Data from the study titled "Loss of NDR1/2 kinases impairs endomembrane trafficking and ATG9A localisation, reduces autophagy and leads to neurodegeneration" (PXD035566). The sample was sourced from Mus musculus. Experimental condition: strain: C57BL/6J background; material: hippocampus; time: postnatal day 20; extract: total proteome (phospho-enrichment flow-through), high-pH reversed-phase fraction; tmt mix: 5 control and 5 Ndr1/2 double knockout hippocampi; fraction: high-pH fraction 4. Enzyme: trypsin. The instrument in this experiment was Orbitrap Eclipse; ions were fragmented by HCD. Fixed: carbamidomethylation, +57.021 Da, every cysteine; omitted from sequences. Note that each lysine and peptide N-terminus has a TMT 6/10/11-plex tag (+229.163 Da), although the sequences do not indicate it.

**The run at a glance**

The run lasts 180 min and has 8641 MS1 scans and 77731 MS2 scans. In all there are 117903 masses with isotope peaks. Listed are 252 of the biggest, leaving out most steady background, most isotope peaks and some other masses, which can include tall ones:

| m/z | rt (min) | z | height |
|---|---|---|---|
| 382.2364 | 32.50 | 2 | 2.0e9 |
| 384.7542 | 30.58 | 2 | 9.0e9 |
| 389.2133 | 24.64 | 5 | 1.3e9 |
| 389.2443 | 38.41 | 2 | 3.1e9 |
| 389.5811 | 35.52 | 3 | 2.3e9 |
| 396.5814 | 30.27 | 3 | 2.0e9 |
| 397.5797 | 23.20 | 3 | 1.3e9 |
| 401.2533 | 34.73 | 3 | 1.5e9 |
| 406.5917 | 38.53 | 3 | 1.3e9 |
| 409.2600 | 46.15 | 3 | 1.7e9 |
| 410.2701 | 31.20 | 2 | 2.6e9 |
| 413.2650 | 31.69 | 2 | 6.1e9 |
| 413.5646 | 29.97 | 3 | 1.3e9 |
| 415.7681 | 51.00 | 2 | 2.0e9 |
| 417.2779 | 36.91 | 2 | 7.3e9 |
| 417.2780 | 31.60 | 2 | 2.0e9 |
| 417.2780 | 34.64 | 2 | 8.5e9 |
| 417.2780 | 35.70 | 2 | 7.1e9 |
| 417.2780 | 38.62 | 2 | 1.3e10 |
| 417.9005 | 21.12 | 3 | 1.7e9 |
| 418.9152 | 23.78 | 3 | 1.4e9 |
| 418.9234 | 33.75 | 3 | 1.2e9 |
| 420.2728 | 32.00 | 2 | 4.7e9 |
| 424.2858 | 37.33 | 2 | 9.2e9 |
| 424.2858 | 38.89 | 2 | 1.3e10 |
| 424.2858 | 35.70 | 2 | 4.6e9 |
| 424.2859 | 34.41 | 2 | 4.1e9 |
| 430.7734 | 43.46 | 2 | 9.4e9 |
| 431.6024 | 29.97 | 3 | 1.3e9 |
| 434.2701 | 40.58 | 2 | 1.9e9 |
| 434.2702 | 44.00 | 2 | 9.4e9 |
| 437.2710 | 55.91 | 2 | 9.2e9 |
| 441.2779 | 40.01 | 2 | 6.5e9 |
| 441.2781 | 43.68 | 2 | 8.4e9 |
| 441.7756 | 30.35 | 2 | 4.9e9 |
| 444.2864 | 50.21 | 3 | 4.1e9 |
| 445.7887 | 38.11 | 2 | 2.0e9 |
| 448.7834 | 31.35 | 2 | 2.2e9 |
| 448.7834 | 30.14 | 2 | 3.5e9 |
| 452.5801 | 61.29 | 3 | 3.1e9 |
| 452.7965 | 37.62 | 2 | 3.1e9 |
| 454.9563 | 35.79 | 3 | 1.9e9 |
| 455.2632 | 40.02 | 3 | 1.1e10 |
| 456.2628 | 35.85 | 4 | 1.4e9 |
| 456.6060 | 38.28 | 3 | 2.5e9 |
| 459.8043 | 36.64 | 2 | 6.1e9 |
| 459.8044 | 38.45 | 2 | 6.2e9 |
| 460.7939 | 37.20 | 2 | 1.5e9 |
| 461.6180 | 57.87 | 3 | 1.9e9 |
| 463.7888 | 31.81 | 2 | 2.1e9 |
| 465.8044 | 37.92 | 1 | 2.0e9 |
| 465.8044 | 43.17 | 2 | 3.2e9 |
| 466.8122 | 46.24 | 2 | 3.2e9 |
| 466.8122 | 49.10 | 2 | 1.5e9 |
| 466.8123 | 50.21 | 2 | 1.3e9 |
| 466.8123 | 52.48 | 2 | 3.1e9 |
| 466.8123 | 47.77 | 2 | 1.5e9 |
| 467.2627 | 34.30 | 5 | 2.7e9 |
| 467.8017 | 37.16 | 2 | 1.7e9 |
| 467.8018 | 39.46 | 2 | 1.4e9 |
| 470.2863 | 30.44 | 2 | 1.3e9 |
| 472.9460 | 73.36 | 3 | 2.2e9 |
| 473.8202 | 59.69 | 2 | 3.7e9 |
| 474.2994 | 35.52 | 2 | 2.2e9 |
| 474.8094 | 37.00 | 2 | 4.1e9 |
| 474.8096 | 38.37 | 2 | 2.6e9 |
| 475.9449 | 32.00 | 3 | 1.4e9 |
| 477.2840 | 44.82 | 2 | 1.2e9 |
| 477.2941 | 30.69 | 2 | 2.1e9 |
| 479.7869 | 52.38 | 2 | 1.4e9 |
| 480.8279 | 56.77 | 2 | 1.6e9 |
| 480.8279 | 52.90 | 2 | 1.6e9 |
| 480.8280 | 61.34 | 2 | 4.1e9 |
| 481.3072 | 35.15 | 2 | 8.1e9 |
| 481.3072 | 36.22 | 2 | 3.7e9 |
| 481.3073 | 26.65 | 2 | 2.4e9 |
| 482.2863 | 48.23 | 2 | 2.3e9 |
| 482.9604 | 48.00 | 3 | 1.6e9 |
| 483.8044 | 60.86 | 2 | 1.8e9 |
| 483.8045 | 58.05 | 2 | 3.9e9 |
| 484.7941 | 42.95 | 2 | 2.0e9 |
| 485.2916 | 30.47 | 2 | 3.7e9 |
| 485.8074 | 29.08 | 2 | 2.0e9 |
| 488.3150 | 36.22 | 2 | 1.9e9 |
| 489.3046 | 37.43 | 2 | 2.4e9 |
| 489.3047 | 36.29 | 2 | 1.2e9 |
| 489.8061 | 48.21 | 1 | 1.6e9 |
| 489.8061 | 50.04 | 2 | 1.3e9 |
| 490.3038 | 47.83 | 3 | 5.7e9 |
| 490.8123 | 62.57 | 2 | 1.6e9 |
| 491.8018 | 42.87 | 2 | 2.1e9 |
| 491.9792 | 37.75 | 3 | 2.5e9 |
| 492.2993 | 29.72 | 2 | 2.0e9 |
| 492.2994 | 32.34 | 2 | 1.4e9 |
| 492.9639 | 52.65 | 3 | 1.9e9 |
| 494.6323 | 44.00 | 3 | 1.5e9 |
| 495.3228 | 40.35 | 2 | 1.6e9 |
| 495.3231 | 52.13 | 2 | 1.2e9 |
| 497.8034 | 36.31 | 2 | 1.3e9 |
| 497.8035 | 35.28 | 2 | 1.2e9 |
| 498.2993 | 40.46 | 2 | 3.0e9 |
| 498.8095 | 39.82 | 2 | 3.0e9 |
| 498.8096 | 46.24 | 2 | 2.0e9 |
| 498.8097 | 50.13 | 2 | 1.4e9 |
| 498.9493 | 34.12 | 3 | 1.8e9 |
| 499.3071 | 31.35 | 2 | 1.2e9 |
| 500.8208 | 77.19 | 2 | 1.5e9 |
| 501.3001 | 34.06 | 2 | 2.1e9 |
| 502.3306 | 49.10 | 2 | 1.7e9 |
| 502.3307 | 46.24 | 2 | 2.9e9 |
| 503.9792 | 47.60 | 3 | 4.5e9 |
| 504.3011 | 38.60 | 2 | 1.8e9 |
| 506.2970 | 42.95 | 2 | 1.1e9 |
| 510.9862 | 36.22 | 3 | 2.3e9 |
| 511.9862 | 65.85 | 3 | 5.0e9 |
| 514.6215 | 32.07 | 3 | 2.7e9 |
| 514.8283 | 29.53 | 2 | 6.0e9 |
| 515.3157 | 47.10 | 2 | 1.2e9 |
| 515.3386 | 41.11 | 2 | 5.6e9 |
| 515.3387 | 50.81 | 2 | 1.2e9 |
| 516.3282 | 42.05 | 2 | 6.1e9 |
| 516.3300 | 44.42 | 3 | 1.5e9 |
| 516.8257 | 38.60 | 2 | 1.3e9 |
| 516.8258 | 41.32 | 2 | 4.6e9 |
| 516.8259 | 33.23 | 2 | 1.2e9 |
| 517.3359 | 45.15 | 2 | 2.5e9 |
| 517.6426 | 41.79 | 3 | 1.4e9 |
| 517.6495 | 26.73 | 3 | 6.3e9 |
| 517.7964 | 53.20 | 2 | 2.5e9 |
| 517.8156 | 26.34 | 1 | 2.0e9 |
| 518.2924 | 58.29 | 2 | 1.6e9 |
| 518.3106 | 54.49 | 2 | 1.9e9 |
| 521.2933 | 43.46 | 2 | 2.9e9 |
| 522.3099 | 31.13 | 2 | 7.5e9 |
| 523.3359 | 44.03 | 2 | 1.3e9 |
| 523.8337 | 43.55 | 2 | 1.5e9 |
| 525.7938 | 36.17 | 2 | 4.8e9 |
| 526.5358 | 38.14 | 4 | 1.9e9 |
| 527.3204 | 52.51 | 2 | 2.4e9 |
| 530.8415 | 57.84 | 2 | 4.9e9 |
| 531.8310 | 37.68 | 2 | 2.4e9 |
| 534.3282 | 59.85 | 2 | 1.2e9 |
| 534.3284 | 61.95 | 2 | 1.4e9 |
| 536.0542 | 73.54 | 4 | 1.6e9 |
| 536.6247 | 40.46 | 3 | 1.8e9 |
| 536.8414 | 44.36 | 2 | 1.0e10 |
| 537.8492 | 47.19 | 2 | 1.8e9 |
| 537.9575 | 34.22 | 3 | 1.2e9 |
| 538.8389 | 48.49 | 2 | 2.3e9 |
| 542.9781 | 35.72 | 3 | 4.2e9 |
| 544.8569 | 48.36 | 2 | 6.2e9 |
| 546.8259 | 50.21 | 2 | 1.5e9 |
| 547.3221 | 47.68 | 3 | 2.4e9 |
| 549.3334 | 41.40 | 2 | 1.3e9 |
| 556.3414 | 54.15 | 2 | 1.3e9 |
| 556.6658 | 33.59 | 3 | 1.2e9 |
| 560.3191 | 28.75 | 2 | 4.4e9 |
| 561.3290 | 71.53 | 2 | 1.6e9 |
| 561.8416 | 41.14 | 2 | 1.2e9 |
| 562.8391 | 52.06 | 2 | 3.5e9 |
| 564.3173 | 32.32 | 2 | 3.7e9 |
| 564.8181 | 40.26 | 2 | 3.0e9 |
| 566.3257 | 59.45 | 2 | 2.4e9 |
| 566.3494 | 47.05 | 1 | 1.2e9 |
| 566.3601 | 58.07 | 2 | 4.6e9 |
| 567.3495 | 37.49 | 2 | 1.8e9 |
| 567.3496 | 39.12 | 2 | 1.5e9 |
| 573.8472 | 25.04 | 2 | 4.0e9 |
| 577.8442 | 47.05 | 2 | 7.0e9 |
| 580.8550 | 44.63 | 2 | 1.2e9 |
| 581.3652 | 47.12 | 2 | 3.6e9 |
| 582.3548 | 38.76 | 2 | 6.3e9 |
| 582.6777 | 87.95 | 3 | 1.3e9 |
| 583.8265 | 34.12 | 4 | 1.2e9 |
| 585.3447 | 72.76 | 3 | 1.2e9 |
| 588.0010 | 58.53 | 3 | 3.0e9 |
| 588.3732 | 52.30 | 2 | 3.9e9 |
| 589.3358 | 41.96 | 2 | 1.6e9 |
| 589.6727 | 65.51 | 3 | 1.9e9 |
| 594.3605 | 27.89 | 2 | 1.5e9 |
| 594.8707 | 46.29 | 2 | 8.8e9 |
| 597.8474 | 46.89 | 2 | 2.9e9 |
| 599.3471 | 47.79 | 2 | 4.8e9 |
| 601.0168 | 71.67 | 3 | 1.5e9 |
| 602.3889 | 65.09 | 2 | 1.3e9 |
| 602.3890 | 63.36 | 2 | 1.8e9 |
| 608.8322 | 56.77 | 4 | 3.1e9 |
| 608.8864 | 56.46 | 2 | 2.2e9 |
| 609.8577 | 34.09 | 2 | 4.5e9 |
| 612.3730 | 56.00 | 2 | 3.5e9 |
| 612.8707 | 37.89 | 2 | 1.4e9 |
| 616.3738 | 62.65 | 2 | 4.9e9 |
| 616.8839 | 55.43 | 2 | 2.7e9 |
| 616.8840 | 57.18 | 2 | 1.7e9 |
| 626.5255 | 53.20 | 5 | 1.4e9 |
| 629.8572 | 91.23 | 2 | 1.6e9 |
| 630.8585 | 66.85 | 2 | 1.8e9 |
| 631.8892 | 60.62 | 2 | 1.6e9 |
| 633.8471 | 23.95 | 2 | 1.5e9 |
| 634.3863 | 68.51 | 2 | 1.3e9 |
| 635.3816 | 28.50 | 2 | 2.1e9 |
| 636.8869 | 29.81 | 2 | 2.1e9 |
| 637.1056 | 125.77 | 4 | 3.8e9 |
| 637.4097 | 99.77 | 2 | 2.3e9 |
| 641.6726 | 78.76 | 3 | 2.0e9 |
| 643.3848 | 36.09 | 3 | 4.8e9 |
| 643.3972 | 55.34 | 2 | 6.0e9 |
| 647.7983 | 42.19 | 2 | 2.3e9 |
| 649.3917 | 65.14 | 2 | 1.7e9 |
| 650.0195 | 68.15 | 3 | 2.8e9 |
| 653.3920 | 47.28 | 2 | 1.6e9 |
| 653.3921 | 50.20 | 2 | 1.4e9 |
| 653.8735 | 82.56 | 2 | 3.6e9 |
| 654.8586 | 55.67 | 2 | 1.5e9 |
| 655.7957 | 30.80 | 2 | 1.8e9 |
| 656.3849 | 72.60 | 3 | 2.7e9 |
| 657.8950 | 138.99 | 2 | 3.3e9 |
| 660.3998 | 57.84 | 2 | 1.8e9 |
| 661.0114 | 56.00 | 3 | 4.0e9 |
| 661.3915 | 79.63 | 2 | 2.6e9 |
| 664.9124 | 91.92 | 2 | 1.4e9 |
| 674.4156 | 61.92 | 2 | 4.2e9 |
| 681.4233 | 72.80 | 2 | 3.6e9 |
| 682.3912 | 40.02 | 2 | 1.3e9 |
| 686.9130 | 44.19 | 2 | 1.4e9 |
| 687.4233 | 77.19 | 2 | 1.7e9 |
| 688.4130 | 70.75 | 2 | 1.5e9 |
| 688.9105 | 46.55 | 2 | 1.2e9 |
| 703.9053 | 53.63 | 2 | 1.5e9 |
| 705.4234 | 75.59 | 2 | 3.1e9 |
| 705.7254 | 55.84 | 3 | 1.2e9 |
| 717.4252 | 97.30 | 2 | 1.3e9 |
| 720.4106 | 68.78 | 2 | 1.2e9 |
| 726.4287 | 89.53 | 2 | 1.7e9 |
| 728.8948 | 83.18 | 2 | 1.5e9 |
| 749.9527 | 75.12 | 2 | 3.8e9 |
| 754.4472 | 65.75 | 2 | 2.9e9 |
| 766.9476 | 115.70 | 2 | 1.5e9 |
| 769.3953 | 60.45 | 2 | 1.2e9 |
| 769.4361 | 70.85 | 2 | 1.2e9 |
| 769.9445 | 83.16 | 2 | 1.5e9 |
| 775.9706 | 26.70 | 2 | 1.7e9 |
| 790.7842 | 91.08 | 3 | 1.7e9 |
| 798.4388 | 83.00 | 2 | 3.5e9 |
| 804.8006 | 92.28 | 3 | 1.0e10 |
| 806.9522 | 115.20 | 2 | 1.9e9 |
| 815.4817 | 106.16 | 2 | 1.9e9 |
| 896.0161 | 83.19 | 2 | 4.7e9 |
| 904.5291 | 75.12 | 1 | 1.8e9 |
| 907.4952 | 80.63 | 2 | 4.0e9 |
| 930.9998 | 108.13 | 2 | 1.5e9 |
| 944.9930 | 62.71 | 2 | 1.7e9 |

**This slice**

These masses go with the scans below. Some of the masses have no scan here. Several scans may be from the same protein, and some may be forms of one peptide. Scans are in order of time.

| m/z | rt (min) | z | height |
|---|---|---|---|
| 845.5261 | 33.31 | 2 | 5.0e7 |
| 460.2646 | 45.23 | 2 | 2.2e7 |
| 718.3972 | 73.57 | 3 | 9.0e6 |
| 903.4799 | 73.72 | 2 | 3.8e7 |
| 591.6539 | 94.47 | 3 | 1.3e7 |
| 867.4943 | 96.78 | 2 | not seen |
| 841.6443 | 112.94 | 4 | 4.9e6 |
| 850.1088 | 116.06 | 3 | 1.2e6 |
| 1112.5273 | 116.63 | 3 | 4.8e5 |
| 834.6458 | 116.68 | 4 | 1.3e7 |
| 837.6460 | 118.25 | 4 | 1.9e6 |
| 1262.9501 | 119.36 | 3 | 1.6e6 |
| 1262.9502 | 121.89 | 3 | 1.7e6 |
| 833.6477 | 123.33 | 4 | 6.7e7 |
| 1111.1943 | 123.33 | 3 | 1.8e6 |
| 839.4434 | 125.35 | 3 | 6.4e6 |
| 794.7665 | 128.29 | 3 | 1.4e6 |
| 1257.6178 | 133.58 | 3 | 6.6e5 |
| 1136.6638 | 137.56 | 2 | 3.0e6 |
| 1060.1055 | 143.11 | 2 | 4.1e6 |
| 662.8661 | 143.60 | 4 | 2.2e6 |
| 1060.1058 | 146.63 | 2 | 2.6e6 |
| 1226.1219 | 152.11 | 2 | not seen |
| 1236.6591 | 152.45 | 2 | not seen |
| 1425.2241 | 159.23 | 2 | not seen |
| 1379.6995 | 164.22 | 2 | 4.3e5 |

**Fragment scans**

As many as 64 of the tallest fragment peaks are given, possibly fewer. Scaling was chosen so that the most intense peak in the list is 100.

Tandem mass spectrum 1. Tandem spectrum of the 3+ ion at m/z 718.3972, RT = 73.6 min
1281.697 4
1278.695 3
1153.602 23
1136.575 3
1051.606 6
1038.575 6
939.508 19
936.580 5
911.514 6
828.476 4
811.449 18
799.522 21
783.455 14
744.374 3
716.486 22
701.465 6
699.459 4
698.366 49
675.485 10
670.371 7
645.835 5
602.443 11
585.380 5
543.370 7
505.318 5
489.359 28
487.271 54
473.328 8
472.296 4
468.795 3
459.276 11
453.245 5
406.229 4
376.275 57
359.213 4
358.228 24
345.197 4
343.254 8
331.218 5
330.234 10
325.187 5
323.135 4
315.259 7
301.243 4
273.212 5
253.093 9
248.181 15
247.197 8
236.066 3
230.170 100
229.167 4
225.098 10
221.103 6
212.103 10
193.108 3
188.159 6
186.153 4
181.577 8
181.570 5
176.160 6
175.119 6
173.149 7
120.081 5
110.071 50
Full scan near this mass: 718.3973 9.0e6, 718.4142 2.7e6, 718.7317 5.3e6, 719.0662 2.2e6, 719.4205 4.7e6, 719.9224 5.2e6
What each peak is: 110.071 -> imm(H), 212.103 -> int(PN), 225.098 -> int(DH-28), 230.170 -> cleaved tag, 253.093 -> int(DH), 325.187 -> int(PNL), 330.234 -> a1, 358.228 -> b1, 376.275 -> y1, 453.245 -> int(PNLQ), 459.276 -> a2, 487.271 -> b2, 489.359 -> y2, 602.443 -> y3, 645.835 -> b9^2, 670.371 -> a4, 698.366 -> b4, 699.459 -> y4-17, 716.486 -> y4, 783.455 -> a5, 799.522 -> y5-64, 811.449 -> b5, 911.514 -> a6, 936.580 -> y6-64, 939.508 -> b6, 1038.575 -> b7, 1051.606 -> y7-64, 1136.575 -> b8-17, 1153.602 -> b8
Likeliest peptide: QEPNLQVDHM(ox)NLLK
Reliability: high
Source protein: Nucleobindin-1 (Nucb1, Q02819)

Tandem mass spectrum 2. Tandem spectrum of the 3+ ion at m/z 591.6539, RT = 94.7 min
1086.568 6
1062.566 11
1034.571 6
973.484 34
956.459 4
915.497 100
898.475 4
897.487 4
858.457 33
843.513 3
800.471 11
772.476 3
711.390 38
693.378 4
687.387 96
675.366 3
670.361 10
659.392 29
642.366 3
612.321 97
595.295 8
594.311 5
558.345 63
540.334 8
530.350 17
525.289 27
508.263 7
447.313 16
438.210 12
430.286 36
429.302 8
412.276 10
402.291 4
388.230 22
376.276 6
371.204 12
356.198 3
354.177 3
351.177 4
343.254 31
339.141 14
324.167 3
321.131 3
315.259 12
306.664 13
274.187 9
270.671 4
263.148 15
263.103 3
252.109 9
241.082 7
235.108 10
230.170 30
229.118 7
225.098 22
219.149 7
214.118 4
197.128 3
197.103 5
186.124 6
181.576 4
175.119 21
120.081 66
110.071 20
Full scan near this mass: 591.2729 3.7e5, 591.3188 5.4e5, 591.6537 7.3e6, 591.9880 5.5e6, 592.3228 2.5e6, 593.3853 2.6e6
What each peak is: 110.071 -> imm(H), 120.081 -> imm(F), 175.119 -> y1, 186.124 -> int(NV-28), 197.103 -> int(SH-28), 214.118 -> int(NV), 225.098 -> int(SH), 229.118 -> int(LD), 230.170 -> cleaved tag, 235.108 -> int(DF-28), 252.109 -> int(HN), 263.103 -> int(DF), 263.148 -> y4^2, 274.187 -> y2, 306.664 -> y5^2, 315.259 -> a1, 321.131 -> int(SHN-18), 324.167 -> int(VSH), 339.141 -> int(SHN), 343.254 -> b1, 351.177 -> int(HNV), 356.198 -> y6^2, 371.204 -> y3-17, 388.230 -> y3, 402.291 -> a2, 412.276 -> b2-18, 430.286 -> b2, 438.210 -> int(VSHN), 508.263 -> y4-17, 525.289 -> y4, 530.350 -> a3, 540.334 -> b3-18, 558.345 -> b3, 594.311 -> y5-18, 595.295 -> y5-17, 612.321 -> y5, 659.392 -> a4, 670.361 -> b4-17, 687.387 -> b4, 711.390 -> y6, 772.476 -> a5, 800.471 -> b5, 858.457 -> y7, 897.487 -> b6-18, 898.475 -> b6-17, 915.497 -> b6, 956.459 -> y8-17, 973.484 -> y8, 1034.571 -> a7, 1062.566 -> b7, 1086.568 -> y9
Likeliest peptide: LSQELDFVSHNVR
Reliability: high
Source protein: Nucleobindin-1 (Nucb1, Q02819)

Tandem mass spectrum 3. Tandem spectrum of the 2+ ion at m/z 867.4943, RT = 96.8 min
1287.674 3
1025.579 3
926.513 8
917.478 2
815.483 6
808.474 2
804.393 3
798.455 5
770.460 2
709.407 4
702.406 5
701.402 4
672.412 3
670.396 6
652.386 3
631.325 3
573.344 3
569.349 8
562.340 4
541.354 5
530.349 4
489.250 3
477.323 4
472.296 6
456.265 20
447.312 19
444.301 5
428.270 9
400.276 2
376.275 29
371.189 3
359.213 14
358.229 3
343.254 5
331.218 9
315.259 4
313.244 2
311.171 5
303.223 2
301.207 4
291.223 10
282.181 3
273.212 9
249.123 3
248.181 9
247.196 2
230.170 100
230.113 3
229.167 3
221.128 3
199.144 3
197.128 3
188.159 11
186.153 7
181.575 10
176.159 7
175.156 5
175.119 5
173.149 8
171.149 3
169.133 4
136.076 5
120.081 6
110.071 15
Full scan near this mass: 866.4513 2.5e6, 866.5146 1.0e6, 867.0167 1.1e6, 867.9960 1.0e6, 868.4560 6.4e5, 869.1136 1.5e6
What each peak is: 120.081 -> imm(F), 230.170 -> cleaved tag, 376.275 -> y1, 428.270 -> a2, 447.312 -> y2, 456.265 -> b2, 541.354 -> a3, 562.340 -> y3, 569.349 -> b3, 652.386 -> b4-18, 670.396 -> b4, 709.407 -> y4, 770.460 -> a5, 798.455 -> b5, 808.474 -> y5, 926.513 -> b6, 1025.579 -> b7, 1287.674 -> b9
Likeliest peptide: PELTQQVFDAK
Reliability: high
Source protein: Tubulin beta-5 chain (Tubb5, P99024)

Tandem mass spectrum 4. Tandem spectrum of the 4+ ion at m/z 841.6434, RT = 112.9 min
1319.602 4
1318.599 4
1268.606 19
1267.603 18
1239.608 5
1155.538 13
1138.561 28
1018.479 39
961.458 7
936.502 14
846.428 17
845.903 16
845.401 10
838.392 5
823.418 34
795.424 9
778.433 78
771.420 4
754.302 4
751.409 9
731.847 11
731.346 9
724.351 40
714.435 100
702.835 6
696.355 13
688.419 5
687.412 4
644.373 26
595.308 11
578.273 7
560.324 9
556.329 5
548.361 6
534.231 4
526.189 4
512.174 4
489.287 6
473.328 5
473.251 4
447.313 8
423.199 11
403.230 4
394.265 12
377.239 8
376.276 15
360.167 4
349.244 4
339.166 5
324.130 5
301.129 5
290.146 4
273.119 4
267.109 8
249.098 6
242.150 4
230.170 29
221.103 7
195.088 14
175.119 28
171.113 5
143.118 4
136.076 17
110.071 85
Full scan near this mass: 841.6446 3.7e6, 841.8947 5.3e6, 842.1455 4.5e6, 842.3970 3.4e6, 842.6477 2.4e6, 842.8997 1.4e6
What each peak is: 110.071 -> imm(H), 136.076 -> imm(Y), 143.118 -> int(GI-28), 171.113 -> int(GI), 175.119 -> y1, 195.088 -> int(HG), 230.170 -> cleaved tag, 242.150 -> int(LQ), 249.098 -> int(EH-18), 267.109 -> int(EH), 273.119 -> y2-17, 290.146 -> y2, 301.129 -> int(YH), 324.130 -> int(EHG), 349.244 -> a1, 377.239 -> b1, 403.230 -> y3, 423.199 -> int(HGID), 578.273 -> y10^2, 595.308 -> b2, 644.373 -> y5, 696.355 -> a3, 702.835 -> b9^2, 724.351 -> b3, 731.346 -> b10^2, 731.847 -> b10^2 13C, 795.424 -> a4, 823.418 -> b4, 845.401 -> b12^2, 845.903 -> b12^2 13C, 846.428 -> y7, 936.502 -> b5, 961.458 -> y8, 1018.479 -> y9, 1138.561 -> b7, 1155.538 -> y10, 1239.608 -> a8, 1267.603 -> b8, 1268.606 -> b8 13C, 1318.599 -> y11, 1319.602 -> y11 13C
Likeliest peptide: FW(diox)EVISDEHGIDPTGTYHGDSDLQLDR
Reliability: fairly high
Source protein: Tubulin beta-5 chain (Tubb5, P99024)

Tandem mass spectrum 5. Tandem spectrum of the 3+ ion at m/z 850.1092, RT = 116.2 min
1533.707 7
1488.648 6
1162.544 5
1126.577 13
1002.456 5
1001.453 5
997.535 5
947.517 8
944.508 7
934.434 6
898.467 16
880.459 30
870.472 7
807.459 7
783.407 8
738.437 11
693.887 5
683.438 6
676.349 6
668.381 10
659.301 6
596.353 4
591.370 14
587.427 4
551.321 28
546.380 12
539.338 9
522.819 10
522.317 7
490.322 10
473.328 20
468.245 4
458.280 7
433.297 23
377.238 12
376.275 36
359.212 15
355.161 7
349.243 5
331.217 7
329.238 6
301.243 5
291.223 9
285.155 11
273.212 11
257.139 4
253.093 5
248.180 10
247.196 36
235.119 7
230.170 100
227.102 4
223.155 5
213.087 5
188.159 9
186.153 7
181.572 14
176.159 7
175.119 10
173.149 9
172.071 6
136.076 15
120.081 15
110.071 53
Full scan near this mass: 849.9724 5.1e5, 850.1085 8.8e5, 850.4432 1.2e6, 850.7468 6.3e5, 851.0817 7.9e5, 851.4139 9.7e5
What each peak is: 120.081 -> imm(F), 230.170 -> cleaved tag, 331.217 -> a1, 359.212 -> b1, 376.275 -> y1, 458.280 -> b2, 473.328 -> y2, 551.321 -> y7^2, 676.349 -> b3, 693.887 -> y10^2, 934.434 -> b5, 1162.544 -> b7
Likeliest peptide: EVW(diox)EELDGLDPNRFNPK
Reliability: fairly high
Source protein: Nucleobindin-1 (Nucb1, Q02819)

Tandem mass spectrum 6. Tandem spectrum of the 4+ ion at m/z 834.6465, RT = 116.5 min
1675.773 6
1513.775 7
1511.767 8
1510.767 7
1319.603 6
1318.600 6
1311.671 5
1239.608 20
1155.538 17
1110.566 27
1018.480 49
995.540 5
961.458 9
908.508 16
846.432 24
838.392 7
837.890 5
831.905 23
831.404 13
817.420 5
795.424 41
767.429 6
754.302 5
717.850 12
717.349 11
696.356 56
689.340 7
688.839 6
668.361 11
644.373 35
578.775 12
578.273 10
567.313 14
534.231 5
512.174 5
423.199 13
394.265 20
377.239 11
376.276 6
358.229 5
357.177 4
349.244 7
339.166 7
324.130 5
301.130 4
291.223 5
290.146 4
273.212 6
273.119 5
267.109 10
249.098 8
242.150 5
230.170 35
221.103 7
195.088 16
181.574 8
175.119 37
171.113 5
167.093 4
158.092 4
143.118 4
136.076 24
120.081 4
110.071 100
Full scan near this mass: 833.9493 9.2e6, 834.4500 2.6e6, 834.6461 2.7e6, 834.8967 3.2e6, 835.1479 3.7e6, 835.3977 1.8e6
Against scan 4, this peptide measures about 27.99 Da lighter. Recurring here: scan 4's y2, y5, y7, y8, y9, y10, y10^2 and y11. Moved by the same mass: that scan's b2 to 567.313, b3 to 696.356, b4 to 795.424, b5 to 908.508, b7 to 1110.566.
What each peak is: 110.071 -> imm(H), 120.081 -> imm(F), 136.076 -> imm(Y), 143.118 -> int(GI-28), 158.092 -> y1-17, 167.093 -> int(HG-28), 171.113 -> int(GI), 175.119 -> y1, 195.088 -> int(HG), 230.170 -> cleaved tag, 242.150 -> int(LQ), 249.098 -> int(EH-18), 267.109 -> int(EH), 273.119 -> y2-17, 290.146 -> y2, 301.130 -> int(YH), 324.130 -> int(EHG), 349.244 -> a1, 357.177 -> int(DLQ), 377.239 -> b1, 423.199 -> int(HGID), 567.313 -> b2, 578.273 -> y10^2, 578.775 -> y10^2 13C, 644.373 -> y5, 668.361 -> a3, 688.839 -> b9^2, 689.340 -> b9^2 13C, 696.356 -> b3, 717.349 -> b10^2, 717.850 -> b10^2 13C, 767.429 -> a4, 795.424 -> b4, 831.404 -> b12^2, 831.905 -> b12^2 13C, 837.890 -> y15^2, 838.392 -> y15^2 13C, 846.432 -> y7, 908.508 -> b5, 961.458 -> y8, 995.540 -> b6, 1018.480 -> y9, 1110.566 -> b7, 1155.538 -> y10, 1239.608 -> b8, 1318.600 -> y11, 1319.603 -> y11 13C
Likeliest peptide: FW(kyn)EVISDEHGIDPTGTYHGDSDLQLDR
Reliability: fairly high
Source protein: Tubulin beta-5 chain (Tubb5, P99024)

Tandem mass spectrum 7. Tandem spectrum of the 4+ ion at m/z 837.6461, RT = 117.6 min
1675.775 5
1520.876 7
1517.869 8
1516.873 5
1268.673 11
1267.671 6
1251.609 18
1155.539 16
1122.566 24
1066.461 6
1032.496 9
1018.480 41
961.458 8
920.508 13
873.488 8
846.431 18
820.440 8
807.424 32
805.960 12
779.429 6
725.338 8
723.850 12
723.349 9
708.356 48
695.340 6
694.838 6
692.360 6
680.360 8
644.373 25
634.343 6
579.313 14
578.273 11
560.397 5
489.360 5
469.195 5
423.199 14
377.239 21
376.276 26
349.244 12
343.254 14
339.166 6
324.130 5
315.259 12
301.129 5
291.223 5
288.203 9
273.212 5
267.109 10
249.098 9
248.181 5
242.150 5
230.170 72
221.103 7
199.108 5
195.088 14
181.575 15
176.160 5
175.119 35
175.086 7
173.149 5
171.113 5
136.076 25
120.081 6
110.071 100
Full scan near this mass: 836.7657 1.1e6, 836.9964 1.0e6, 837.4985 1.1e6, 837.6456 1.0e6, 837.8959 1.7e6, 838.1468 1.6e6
Relative to scan 6, the neutral mass is about 12.00 Da heavier. Shared peaks include that scan's b1, y1, y5, y7, y8, y9, y10 and y10^2. Shifted by that mass: that scan's b2 to 579.313, b3 to 708.356, b4 to 807.424, b5 to 920.508, b7 to 1122.566.
What each peak is: 110.071 -> imm(H), 120.081 -> imm(F), 136.076 -> imm(Y), 171.113 -> int(GI), 175.119 -> y1, 195.088 -> int(HG), 199.108 -> int(PT), 230.170 -> cleaved tag, 242.150 -> int(LQ), 249.098 -> int(EH-18), 267.109 -> int(EH), 301.129 -> int(YH), 324.130 -> int(EHG), 349.244 -> a1, 377.239 -> b1, 423.199 -> int(HGID), 578.273 -> y10^2, 579.313 -> b2, 644.373 -> y5, 680.360 -> a3, 694.838 -> b9^2, 695.340 -> b9^2 13C, 708.356 -> b3, 723.349 -> b10^2, 723.850 -> b10^2 13C, 779.429 -> a4, 807.424 -> b4, 846.431 -> y7, 920.508 -> b5, 961.458 -> y8, 1018.480 -> y9, 1122.566 -> b7, 1155.539 -> y10, 1251.609 -> b8
Likeliest peptide: FW(ox)EVISDEHGIDPTGTYHGDSDLQLDR
Reliability: fairly high
Source protein: Tubulin beta-5 chain (Tubb5, P99024)

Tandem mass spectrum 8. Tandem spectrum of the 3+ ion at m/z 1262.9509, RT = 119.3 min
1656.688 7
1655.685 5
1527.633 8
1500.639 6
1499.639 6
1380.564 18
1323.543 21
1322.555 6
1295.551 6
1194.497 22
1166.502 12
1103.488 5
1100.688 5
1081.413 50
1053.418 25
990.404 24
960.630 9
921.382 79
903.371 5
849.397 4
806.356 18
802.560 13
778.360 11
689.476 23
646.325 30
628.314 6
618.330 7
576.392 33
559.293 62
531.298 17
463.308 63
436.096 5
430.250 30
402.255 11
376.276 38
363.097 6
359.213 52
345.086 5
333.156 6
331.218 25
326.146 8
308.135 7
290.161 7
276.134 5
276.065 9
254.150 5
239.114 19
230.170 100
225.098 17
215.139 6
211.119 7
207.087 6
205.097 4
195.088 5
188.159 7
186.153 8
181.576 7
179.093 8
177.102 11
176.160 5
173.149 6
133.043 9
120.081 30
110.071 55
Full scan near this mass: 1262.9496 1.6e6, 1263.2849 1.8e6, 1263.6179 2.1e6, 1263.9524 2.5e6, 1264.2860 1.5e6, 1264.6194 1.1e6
What each peak is: 110.071 -> imm(H), 120.081 -> imm(F), 133.043 -> imm(C(cam)), 177.102 -> int(GF-28), 205.097 -> int(GF), 207.087 -> int(HS-18), 211.119 -> int(TH-28), 215.139 -> int(LT), 225.098 -> int(HS), 230.170 -> cleaved tag, 239.114 -> int(TH), 276.065 -> int(CD), 276.134 -> int(FQ), 308.135 -> int(THS-18), 326.146 -> int(THS), 331.218 -> a1, 333.156 -> int(GFQ), 345.086 -> int(SCD-18), 359.213 -> b1, 363.097 -> int(SCD), 376.276 -> y1, 402.255 -> a2, 430.250 -> b2, 436.096 -> int(CDC), 463.308 -> y2, 531.298 -> a3, 559.293 -> b3, 576.392 -> y3, 618.330 -> a4, 628.314 -> b4-18, 646.325 -> b4, 689.476 -> y4, 778.360 -> a5, 802.560 -> y5, 806.356 -> b5, 903.371 -> b6-18, 921.382 -> b6, 960.630 -> y7, 1053.418 -> a7, 1081.413 -> b7, 1100.688 -> y9-64, 1166.502 -> a8, 1194.497 -> b8, 1295.551 -> a9, 1323.543 -> b9, 1380.564 -> b10, 1499.639 -> a11, 1500.639 -> a11 13C, 1527.633 -> b11, 1655.685 -> b12, 1656.688 -> b12 13C
Likeliest peptide: EAESCDCLQ(deam)GFQLTHSLGGGTGSGM(ox)GTLLISK
Reliability: fairly high
Source protein: Tubulin beta-5 chain (Tubb5, P99024) (or a close relative)

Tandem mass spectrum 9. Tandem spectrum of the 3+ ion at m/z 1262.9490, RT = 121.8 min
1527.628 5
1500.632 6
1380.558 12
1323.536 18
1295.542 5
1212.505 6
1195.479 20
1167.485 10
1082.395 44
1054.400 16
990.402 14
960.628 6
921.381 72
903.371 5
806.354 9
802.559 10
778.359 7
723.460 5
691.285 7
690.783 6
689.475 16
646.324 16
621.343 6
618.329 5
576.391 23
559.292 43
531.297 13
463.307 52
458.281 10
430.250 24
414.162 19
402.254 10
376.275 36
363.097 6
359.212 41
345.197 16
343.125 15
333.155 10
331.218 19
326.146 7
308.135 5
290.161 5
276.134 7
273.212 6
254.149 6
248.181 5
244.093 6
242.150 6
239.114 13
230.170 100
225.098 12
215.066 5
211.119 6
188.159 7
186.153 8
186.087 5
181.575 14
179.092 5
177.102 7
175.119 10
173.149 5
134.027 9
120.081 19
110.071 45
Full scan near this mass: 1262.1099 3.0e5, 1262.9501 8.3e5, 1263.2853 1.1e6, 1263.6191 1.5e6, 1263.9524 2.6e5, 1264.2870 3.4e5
What each peak is: 110.071 -> imm(H), 120.081 -> imm(F), 211.119 -> int(TH-28), 225.098 -> int(HS), 230.170 -> cleaved tag, 239.114 -> int(TH), 242.150 -> int(QL), 276.134 -> int(FQ), 308.135 -> int(THS-18), 326.146 -> int(THS), 331.218 -> a1, 333.155 -> int(GFQ), 359.212 -> b1, 363.097 -> int(SCD), 376.275 -> y1, 402.254 -> a2, 430.250 -> b2, 463.307 -> y2, 531.297 -> a3, 559.292 -> b3, 576.391 -> y3, 618.329 -> a4, 646.324 -> b4, 689.475 -> y4, 778.359 -> a5, 802.559 -> y5, 806.354 -> b5, 903.371 -> b6-18, 921.381 -> b6, 960.628 -> y7, 1295.542 -> a9, 1323.536 -> b9, 1380.558 -> b10, 1527.628 -> b11
Likeliest peptide: EAESCDCLQ(deam)GFQLTHSLGGGTGSGM(ox)GTLLISK
Reliability: low
Source protein: Tubulin beta-5 chain (Tubb5, P99024) (or a close relative), if the peptide is right

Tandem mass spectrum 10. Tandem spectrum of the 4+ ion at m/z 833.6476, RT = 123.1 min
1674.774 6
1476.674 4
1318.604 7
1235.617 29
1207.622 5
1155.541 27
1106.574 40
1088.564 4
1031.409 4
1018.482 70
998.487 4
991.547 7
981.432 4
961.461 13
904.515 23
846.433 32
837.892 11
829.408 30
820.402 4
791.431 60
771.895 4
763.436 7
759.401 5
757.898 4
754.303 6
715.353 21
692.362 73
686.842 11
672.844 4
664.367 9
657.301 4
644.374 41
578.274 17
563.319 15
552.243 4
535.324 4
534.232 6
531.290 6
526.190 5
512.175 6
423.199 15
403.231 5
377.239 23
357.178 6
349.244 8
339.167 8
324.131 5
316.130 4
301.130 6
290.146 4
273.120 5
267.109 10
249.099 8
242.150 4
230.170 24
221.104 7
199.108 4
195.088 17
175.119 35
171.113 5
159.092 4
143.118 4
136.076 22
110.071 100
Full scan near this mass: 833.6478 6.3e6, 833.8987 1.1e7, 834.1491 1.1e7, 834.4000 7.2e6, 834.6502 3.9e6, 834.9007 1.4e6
Relative to scan 6, this peptide measures about 4.00 Da lighter. The peaks in common include scan 6's y5, y7, y8, y9, y10, y10^2, y11 and y15^2. Moved by the same mass: that scan's b2 to 563.319, b3 to 692.362, b4 to 791.431, b5 to 904.515, b6 to 991.547.
What each peak is: 110.071 -> imm(H), 136.076 -> imm(Y), 143.118 -> int(GI-28), 159.092 -> imm(W), 171.113 -> int(GI), 175.119 -> y1, 195.088 -> int(HG), 199.108 -> int(PT), 230.170 -> cleaved tag, 242.150 -> int(LQ), 249.099 -> int(EH-18), 267.109 -> int(EH), 273.120 -> y2-17, 290.146 -> y2, 301.130 -> int(YH), 316.130 -> int(WE), 324.131 -> int(EHG), 349.244 -> a1, 357.178 -> int(DLQ), 377.239 -> b1, 403.231 -> y3, 423.199 -> int(HGID), 531.290 -> y4, 535.324 -> a2, 563.319 -> b2, 578.274 -> y10^2, 644.374 -> y5, 657.301 -> int(PTGTYH), 664.367 -> a3, 686.842 -> b9^2, 692.362 -> b3, 715.353 -> b10^2, 759.401 -> y6, 763.436 -> a4, 771.895 -> b11^2, 791.431 -> b4, 820.402 -> b12-18^2, 829.408 -> b12^2, 837.892 -> y15^2, 846.433 -> y7, 904.515 -> b5, 961.461 -> y8, 991.547 -> b6, 998.487 -> b16-18^2, 1018.482 -> y9, 1088.564 -> b7-18, 1106.574 -> b7, 1155.541 -> y10, 1207.622 -> a8, 1235.617 -> b8, 1318.604 -> y11, 1476.674 -> y13, 1674.774 -> y15
Likeliest peptide: FWEVISDEHGIDPTGTYHGDSDLQLDR
Reliability: high
Source protein: Tubulin beta-5 chain (Tubb5, P99024)

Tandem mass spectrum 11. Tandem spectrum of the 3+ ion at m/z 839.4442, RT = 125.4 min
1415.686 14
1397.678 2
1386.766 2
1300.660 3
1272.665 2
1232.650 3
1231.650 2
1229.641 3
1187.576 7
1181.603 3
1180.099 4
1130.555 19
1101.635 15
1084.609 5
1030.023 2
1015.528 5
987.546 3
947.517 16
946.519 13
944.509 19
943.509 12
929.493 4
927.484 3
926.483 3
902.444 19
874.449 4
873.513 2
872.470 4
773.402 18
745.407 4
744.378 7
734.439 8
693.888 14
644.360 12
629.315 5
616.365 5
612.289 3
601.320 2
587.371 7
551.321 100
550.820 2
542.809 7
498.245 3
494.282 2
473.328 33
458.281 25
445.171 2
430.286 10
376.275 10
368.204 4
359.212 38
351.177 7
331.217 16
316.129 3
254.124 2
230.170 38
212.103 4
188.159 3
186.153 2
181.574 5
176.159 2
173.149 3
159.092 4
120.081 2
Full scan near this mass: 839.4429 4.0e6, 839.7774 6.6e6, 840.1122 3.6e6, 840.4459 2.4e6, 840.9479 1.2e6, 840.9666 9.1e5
Against scan 5, this peptide measures about 31.99 Da lighter. Shared peaks include scan 5's b1, b2, y1, y2, y7^2 and y10^2. Moved by the same mass: scan 5's b3 to 644.360, b5 to 902.444, b7 to 1130.555.
What each peak is: 120.081 -> imm(F), 159.092 -> imm(W), 212.103 -> int(PN), 230.170 -> cleaved tag, 316.129 -> int(WE), 331.217 -> a1, 359.212 -> b1, 368.204 -> int(PNR), 376.275 -> y1, 430.286 -> a2, 445.171 -> int(WEE), 458.281 -> b2, 473.328 -> y2, 494.282 -> y6-17^2, 542.809 -> y7-17^2, 551.321 -> y7^2, 587.371 -> y3, 616.365 -> a3, 629.315 -> int(PNRFN), 644.360 -> b3, 693.888 -> y10^2, 734.439 -> y4, 745.407 -> a4, 773.402 -> b4, 872.470 -> y13^2, 873.513 -> y5-17, 874.449 -> a5, 902.444 -> b5, 1015.528 -> b6, 1030.023 -> y15^2, 1084.609 -> y7-17, 1101.635 -> y7, 1130.555 -> b7, 1187.576 -> b8, 1272.665 -> a9, 1300.660 -> b9, 1386.766 -> y10, 1397.678 -> b10-18, 1415.686 -> b10
Likeliest peptide: EVWEELDGLDPNRFNPK
Reliability: high
Source protein: Nucleobindin-1 (Nucb1, Q02819)

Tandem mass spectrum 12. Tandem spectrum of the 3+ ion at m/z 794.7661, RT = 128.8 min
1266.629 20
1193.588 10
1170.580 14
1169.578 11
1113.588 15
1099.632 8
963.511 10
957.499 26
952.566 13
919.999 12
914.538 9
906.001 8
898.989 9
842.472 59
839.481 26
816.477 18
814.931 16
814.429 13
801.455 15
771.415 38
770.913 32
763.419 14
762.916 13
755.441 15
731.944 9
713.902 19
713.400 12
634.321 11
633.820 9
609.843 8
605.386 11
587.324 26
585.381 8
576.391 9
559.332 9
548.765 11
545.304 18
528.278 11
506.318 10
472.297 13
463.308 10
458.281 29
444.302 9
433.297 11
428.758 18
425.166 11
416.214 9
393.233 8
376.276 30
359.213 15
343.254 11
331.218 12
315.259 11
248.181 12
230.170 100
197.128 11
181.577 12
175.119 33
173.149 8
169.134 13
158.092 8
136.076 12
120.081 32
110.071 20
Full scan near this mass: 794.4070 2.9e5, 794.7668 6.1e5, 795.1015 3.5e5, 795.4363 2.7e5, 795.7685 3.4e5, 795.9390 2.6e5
What each peak is: 120.081 -> imm(F), 158.092 -> y1-17, 169.134 -> int(PV-28), 175.119 -> y1, 197.128 -> int(PV), 230.170 -> cleaved tag, 315.259 -> a1, 343.254 -> b1, 425.166 -> int(PPDD), 428.758 -> b5^2, 458.281 -> b2, 528.278 -> y5-17, 545.304 -> y5, 559.332 -> a3, 587.324 -> b3, 633.820 -> y12^2, 634.321 -> y12^2 13C, 713.400 -> b10^2, 713.902 -> b10^2 13C, 755.441 -> y7, 770.913 -> b11^2, 771.415 -> b11^2 13C, 814.429 -> b12^2, 814.931 -> b12^2 13C, 839.481 -> b5-17, 842.472 -> y8, 952.566 -> b6-17, 957.499 -> y9, 1099.632 -> b7-17, 1169.578 -> y11, 1170.580 -> y11 13C, 1266.629 -> y12
Likeliest peptide: IDELRLFPPDDSPLPVSSR
Reliability: high
Source protein: Serine and arginine-rich splicing factor 11 (Srsf11, E9Q6E5)

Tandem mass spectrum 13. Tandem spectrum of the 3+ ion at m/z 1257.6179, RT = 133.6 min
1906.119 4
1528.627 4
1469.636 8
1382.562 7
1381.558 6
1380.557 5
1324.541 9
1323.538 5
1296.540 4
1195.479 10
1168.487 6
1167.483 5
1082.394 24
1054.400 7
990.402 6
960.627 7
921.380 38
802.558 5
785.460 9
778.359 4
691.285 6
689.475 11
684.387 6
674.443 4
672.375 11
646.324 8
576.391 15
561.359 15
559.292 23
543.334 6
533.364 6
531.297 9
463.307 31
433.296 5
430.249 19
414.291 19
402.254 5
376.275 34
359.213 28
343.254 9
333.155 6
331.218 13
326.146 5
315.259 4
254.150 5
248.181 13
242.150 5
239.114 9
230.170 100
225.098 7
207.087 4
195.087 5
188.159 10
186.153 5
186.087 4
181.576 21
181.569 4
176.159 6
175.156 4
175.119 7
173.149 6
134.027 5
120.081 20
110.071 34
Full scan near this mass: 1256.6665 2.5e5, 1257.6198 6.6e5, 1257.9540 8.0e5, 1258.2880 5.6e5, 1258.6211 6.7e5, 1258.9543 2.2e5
Relative to scan 8, the neutral mass is about 16.00 Da lighter. Recurring here: scan 8's b9, b10, y1, y2, y3, y4, y5 and y7.
What each peak is: 110.071 -> imm(H), 120.081 -> imm(F), 207.087 -> int(HS-18), 225.098 -> int(HS), 230.170 -> cleaved tag, 239.114 -> int(TH), 242.150 -> int(QL), 326.146 -> int(THS), 331.218 -> a1, 333.155 -> int(GFQ), 359.213 -> b1, 376.275 -> y1, 402.254 -> a2, 430.249 -> b2, 463.307 -> y2, 531.297 -> a3, 559.292 -> b3, 576.391 -> y3, 646.324 -> b4, 689.475 -> y4, 802.558 -> y5, 921.380 -> b6, 960.627 -> y7, 1323.538 -> b9, 1380.557 -> b10, 1381.558 -> b10 13C, 1382.562 -> b10 13C2
Likeliest peptide: EAESCDCLQ(deam)GFQLTHSLGGGTGSGMGTLLISK
Reliability: low
Source protein: Tubulin beta-5 chain (Tubb5, P99024) (or a close relative), if the peptide is right

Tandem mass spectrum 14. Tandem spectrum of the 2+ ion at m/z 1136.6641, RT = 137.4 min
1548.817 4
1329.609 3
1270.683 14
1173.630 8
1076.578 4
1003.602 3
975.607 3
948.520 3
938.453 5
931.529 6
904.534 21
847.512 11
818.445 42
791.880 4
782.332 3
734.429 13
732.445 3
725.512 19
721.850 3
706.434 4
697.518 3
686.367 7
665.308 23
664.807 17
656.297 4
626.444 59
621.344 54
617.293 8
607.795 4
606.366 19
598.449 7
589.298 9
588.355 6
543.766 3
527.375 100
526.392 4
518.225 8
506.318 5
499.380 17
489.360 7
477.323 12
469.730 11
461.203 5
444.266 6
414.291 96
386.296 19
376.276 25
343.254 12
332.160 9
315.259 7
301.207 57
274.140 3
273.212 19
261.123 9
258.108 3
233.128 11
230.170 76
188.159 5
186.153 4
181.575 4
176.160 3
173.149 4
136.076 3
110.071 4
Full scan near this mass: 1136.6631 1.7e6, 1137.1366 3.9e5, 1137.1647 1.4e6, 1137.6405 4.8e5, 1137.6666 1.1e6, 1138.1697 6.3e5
What each peak is: 136.076 -> imm(Y), 230.170 -> cleaved tag, 233.128 -> int(PY-28), 258.108 -> int(AEG), 261.123 -> int(PY), 273.212 -> a1, 301.207 -> b1, 332.160 -> int(PYA), 376.276 -> y1, 386.296 -> a2, 414.291 -> b2, 461.203 -> int(PYAE), 477.323 -> y2, 499.380 -> a3, 518.225 -> int(PYAEG), 527.375 -> b3, 588.355 -> y3-18, 598.449 -> a4, 606.366 -> y3, 617.293 -> int(PYAEGV), 626.444 -> b4, 697.518 -> a5, 725.512 -> b5, 818.445 -> y5, 931.529 -> y6, 1270.683 -> y10-17
Likeliest peptide: ALIVVPYAEGVIPDETK
Reliability: high
Source protein: Serine and arginine-rich splicing factor 11 (Srsf11, E9Q6E5)
Apparently also in the isolation window: LYDILGVPPGASENELK, 2+, precursor 1137.14. Ions: 489.360 -> y2, 506.318 -> b2, 621.344 -> b3, 732.445 -> y4, 734.429 -> b4, 847.512 -> b5, 904.534 -> b6, 948.520 -> y6, 1003.602 -> b7, 1076.578 -> y8, 1173.630 -> y9

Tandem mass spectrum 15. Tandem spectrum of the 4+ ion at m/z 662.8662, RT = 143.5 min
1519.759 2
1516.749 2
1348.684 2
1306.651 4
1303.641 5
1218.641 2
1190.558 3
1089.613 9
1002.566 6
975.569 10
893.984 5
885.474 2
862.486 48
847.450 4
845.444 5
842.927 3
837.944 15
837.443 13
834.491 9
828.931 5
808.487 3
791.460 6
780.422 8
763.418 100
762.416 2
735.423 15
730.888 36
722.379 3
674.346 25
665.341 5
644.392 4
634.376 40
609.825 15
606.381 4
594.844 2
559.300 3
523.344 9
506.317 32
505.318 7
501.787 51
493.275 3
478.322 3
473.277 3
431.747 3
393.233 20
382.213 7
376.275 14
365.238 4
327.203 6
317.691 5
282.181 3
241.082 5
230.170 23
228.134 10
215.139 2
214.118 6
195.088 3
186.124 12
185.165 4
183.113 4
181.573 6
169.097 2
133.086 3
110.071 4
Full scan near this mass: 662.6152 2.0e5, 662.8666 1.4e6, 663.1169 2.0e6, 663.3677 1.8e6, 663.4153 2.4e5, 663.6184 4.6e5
What each peak is: 110.071 -> imm(H), 186.124 -> int(NV-28), 195.088 -> int(GH), 214.118 -> int(NV), 228.134 -> int(IN), 230.170 -> cleaved tag, 327.203 -> int(VIN), 365.238 -> a1, 376.275 -> y1, 393.233 -> b1, 473.277 -> y5^2, 478.322 -> a2, 493.275 -> y6-17^2, 501.787 -> y6^2, 505.318 -> y2, 506.317 -> b2, 559.300 -> y7^2, 606.381 -> a3, 609.825 -> y8^2, 634.376 -> b3, 644.392 -> y3-17, 665.341 -> y9-18^2, 674.346 -> y9^2, 722.379 -> y10-17^2, 730.888 -> y10^2, 735.423 -> a4, 763.418 -> b4, 780.422 -> y11^2, 791.460 -> y4-17, 808.487 -> y4, 828.931 -> y12-17^2, 834.491 -> a5, 837.443 -> y12^2, 837.944 -> y12^2 13C, 862.486 -> b5, 885.474 -> y13-17^2, 893.984 -> y13^2, 975.569 -> b6, 1002.566 -> y6, 1089.613 -> b7, 1218.641 -> y8
Likeliest peptide: YLQEVINVLETDGHFREK
Reliability: high
Source protein: Nucleobindin-1 (Nucb1, Q02819)

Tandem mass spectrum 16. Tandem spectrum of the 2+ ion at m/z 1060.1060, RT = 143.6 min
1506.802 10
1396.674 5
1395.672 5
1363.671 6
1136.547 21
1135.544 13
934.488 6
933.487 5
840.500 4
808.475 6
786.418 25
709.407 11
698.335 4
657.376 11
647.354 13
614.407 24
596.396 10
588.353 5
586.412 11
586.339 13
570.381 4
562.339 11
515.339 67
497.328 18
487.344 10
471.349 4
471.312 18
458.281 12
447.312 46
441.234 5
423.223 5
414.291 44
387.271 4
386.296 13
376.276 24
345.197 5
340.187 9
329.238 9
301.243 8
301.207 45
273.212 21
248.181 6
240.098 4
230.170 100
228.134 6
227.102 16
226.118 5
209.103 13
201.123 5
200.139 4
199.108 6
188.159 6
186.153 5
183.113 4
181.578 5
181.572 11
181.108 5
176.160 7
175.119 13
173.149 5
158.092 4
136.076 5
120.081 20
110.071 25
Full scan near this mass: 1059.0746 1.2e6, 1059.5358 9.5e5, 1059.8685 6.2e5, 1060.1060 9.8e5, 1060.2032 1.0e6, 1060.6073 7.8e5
Relative to scan 3, this peptide measures about 385.22 Da heavier. Shared peaks include scan 3's y1, y2, y3, y4 and y5.
What each peak is: 120.081 -> imm(F), 183.113 -> int(TV-18), 199.108 -> int(PE-28), 201.123 -> int(TV), 227.102 -> int(PE), 230.170 -> cleaved tag, 273.212 -> a1, 301.207 -> b1, 340.187 -> int(PEL), 376.276 -> y1, 386.296 -> a2, 414.291 -> b2, 441.234 -> int(PELT), 447.312 -> y2, 487.344 -> a3, 497.328 -> b3-18, 515.339 -> b3, 562.339 -> y3, 586.412 -> a4, 596.396 -> b4-18, 614.407 -> b4, 698.335 -> int(PELTQQ(deam)), 709.407 -> y4, 808.475 -> y5, 840.500 -> b6
Likeliest peptide: ALTVPELTQQ(deam)VFDAK
Reliability: low
Alternative assignments: ALTVPELTQ(deam)QVFDAK - low
Source protein: Tubulin beta-5 chain (Tubb5, P99024)

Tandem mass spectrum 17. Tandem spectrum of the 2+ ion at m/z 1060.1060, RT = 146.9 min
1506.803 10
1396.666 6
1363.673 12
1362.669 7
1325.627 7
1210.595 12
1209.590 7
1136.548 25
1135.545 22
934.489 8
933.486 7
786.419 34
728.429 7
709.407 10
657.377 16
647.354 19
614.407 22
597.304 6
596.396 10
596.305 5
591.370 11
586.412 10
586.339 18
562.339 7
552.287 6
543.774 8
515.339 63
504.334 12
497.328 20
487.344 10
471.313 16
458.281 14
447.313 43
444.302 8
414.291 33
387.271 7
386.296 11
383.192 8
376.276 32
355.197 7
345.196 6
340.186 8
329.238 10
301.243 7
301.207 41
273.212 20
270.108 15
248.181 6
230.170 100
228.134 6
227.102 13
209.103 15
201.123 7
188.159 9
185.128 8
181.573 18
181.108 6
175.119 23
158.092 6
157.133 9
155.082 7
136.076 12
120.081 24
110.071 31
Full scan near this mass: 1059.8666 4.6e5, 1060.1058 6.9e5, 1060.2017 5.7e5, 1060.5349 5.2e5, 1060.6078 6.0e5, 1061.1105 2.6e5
Against scan 3, the neutral mass is about 385.22 Da heavier. Recurring here: scan 3's y1, y2, y3 and y4.
What each peak is: 120.081 -> imm(F), 230.170 -> cleaved tag, 273.212 -> a1, 301.207 -> b1, 340.186 -> int(PEL), 376.276 -> y1, 386.296 -> a2, 414.291 -> b2, 447.313 -> y2, 487.344 -> a3, 497.328 -> b3-18, 515.339 -> b3, 562.339 -> y3, 586.412 -> a4, 596.396 -> b4-18, 614.407 -> b4, 709.407 -> y4
Likeliest peptide: ALTVPELTQ(deam)QVFDAK
Reliability: low
Alternative assignments: ALTVPELTQQ(deam)VFDAK - low
Source protein: Tubulin beta-5 chain (Tubb5, P99024)

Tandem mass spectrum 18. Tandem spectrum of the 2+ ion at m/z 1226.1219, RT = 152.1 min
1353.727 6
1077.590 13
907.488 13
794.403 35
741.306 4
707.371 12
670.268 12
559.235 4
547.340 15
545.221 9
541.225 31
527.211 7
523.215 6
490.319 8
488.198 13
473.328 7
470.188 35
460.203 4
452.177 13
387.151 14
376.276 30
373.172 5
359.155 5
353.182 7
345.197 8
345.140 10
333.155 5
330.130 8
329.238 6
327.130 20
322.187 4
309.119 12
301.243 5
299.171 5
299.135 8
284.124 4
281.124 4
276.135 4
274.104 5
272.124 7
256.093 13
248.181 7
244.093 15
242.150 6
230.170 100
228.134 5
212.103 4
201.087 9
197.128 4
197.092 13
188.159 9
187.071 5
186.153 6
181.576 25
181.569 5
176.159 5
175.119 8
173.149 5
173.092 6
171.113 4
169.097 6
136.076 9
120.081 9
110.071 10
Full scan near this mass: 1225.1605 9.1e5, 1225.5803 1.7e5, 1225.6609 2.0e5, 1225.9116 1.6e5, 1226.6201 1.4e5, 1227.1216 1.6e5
What each peak is: none made
Likeliest peptide: no confident match

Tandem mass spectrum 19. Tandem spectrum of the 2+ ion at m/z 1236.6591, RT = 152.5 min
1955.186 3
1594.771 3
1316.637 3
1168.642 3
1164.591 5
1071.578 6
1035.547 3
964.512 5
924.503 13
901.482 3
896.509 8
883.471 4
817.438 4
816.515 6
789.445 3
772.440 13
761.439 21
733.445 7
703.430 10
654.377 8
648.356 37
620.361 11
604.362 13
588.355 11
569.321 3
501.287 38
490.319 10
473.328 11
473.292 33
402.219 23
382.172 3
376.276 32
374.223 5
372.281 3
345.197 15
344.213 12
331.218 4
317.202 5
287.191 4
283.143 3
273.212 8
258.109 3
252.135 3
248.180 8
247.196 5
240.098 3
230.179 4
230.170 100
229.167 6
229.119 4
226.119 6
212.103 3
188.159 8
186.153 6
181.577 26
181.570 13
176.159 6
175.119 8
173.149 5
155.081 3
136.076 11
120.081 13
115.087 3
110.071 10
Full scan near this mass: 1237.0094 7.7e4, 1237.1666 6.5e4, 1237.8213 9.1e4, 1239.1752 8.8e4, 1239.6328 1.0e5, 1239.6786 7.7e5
What each peak is: 120.081 -> imm(F), 136.076 -> imm(Y), 230.170 -> cleaved tag, 317.202 -> a1, 345.197 -> b1, 374.223 -> a2, 376.276 -> y1, 402.219 -> b2, 473.292 -> a3, 490.319 -> y2, 501.287 -> b3, 604.362 -> y3, 620.361 -> a4, 648.356 -> b4, 703.430 -> y4, 733.445 -> a5, 761.439 -> b5, 816.515 -> y5, 896.509 -> a6, 924.503 -> b6, 1071.578 -> b7
Likeliest peptide: DGVFLYFEDNAGVIVNNK
Reliability: high
Source protein: Large ribosomal subunit protein uL14 (Rpl23, P62830)

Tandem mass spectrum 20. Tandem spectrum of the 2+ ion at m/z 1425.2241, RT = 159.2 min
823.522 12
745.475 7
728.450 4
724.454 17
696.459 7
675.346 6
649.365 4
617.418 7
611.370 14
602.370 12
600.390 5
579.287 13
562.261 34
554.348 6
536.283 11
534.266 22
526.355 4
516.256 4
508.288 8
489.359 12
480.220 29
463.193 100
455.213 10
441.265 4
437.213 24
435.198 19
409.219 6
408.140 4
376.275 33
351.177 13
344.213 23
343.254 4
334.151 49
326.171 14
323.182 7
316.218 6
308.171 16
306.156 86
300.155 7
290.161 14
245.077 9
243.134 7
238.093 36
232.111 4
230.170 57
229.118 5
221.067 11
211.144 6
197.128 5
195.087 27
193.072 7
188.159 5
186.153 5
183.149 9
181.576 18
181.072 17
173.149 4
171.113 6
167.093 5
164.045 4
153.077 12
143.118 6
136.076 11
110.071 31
What each peak is: none made
Likeliest peptide: no peptide assigned
A peptide near this m/z would explain some peaks: NPLGLVPVLENSQGHLVTESVITCEYLDEAYPEK, 3+, precursor 1424.74. Ions: 376.275 -> y1, 441.265 -> b2, 554.348 -> b3, 602.370 -> y3, 611.370 -> b4, 724.454 -> b5, 823.522 -> b6

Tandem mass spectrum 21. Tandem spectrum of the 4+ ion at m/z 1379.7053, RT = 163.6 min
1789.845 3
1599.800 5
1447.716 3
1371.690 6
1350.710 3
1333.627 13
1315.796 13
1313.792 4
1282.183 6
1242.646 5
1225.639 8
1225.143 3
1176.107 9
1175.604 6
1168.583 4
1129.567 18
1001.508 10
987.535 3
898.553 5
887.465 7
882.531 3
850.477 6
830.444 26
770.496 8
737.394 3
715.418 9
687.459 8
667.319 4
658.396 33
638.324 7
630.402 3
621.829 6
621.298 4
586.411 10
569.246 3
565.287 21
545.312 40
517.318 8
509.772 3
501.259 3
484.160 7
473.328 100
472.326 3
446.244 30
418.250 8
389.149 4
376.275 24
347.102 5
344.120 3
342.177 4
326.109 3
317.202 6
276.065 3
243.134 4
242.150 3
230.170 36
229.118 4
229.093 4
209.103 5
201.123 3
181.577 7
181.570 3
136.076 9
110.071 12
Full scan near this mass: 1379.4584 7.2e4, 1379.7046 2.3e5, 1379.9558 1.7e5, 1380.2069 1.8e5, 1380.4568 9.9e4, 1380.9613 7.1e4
What each peak is: none made
Likeliest peptide: unassigned

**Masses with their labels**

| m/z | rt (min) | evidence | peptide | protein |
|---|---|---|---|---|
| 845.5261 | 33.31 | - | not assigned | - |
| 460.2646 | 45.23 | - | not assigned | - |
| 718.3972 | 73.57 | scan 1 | QEPNLQVDHM(ox)NLLK | Nucb1 |
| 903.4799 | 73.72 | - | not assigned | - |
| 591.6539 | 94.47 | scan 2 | LSQELDFVSHNVR | Nucb1 |
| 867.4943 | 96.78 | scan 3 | PELTQQVFDAK | Tubb5 |
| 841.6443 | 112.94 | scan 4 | FW(diox)EVISDEHGIDPTGTYHGDSDLQLDR | Tubb5 |
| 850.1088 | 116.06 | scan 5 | EVW(diox)EELDGLDPNRFNPK | Nucb1 |
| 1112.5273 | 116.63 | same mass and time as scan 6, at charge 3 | FW(kyn)EVISDEHGIDPTGTYHGDSDLQLDR | Tubb5 |
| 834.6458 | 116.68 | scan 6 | FW(kyn)EVISDEHGIDPTGTYHGDSDLQLDR | Tubb5 |
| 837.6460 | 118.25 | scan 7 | FW(ox)EVISDEHGIDPTGTYHGDSDLQLDR | Tubb5 |
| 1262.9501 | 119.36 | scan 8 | EAESCDCLQ(deam)GFQLTHSLGGGTGSGM(ox)GTLLISK | Tubb5 (or a close relative) |
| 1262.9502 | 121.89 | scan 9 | EAESCDCLQ(deam)GFQLTHSLGGGTGSGM(ox)GTLLISK (only a guess) | Tubb5 (or a close relative), if the peptide is right |
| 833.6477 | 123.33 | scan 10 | FWEVISDEHGIDPTGTYHGDSDLQLDR | Tubb5 |
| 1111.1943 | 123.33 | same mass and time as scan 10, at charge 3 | FWEVISDEHGIDPTGTYHGDSDLQLDR | Tubb5 |
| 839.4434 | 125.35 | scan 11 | EVWEELDGLDPNRFNPK | Nucb1 |
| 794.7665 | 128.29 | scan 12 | IDELRLFPPDDSPLPVSSR | Srsf11 |
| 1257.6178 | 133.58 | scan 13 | EAESCDCLQ(deam)GFQLTHSLGGGTGSGMGTLLISK (uncertain) | Tubb5 (or a close relative), if the peptide is right |
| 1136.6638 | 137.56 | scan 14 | ALIVVPYAEGVIPDETK | Srsf11 |
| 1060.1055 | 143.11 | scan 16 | ALTVPELTQQ(deam)VFDAK (site uncertain) | Tubb5 |
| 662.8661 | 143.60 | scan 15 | YLQEVINVLETDGHFREK | Nucb1 |
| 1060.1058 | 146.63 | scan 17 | ALTVPELTQ(deam)QVFDAK (site uncertain) | Tubb5 |
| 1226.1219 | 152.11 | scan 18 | not assigned | - |
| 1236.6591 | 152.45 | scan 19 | DGVFLYFEDNAGVIVNNK | Rpl23 |
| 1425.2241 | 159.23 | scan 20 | not assigned | - |
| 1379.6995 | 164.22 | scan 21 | not assigned | - |

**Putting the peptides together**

- Scans 1, 2, 5, 11 and 15: 4 peptides of Nucleobindin-1 (Nucb1, Q02819). These scans cover residues 53-70, 84-96, 122-135 and 229-245 of its 459 residues.
- Scans 3, 4, 6, 7, 8, 10, 16 and 17: 4 peptides of Tubulin beta-5 chain (Tubb5, P99024). These scans cover residues 20-46, 123-154 and 283-297 of its 444 residues. 1 of the peptides could also come from a close relative. Scans 9 and 13 may belong here too.
- Scans 12 and 14: 2 peptides of Serine and arginine-rich splicing factor 11 (Srsf11, E9Q6E5). These scans cover residues 87-105 and 132-148 of its 511 residues.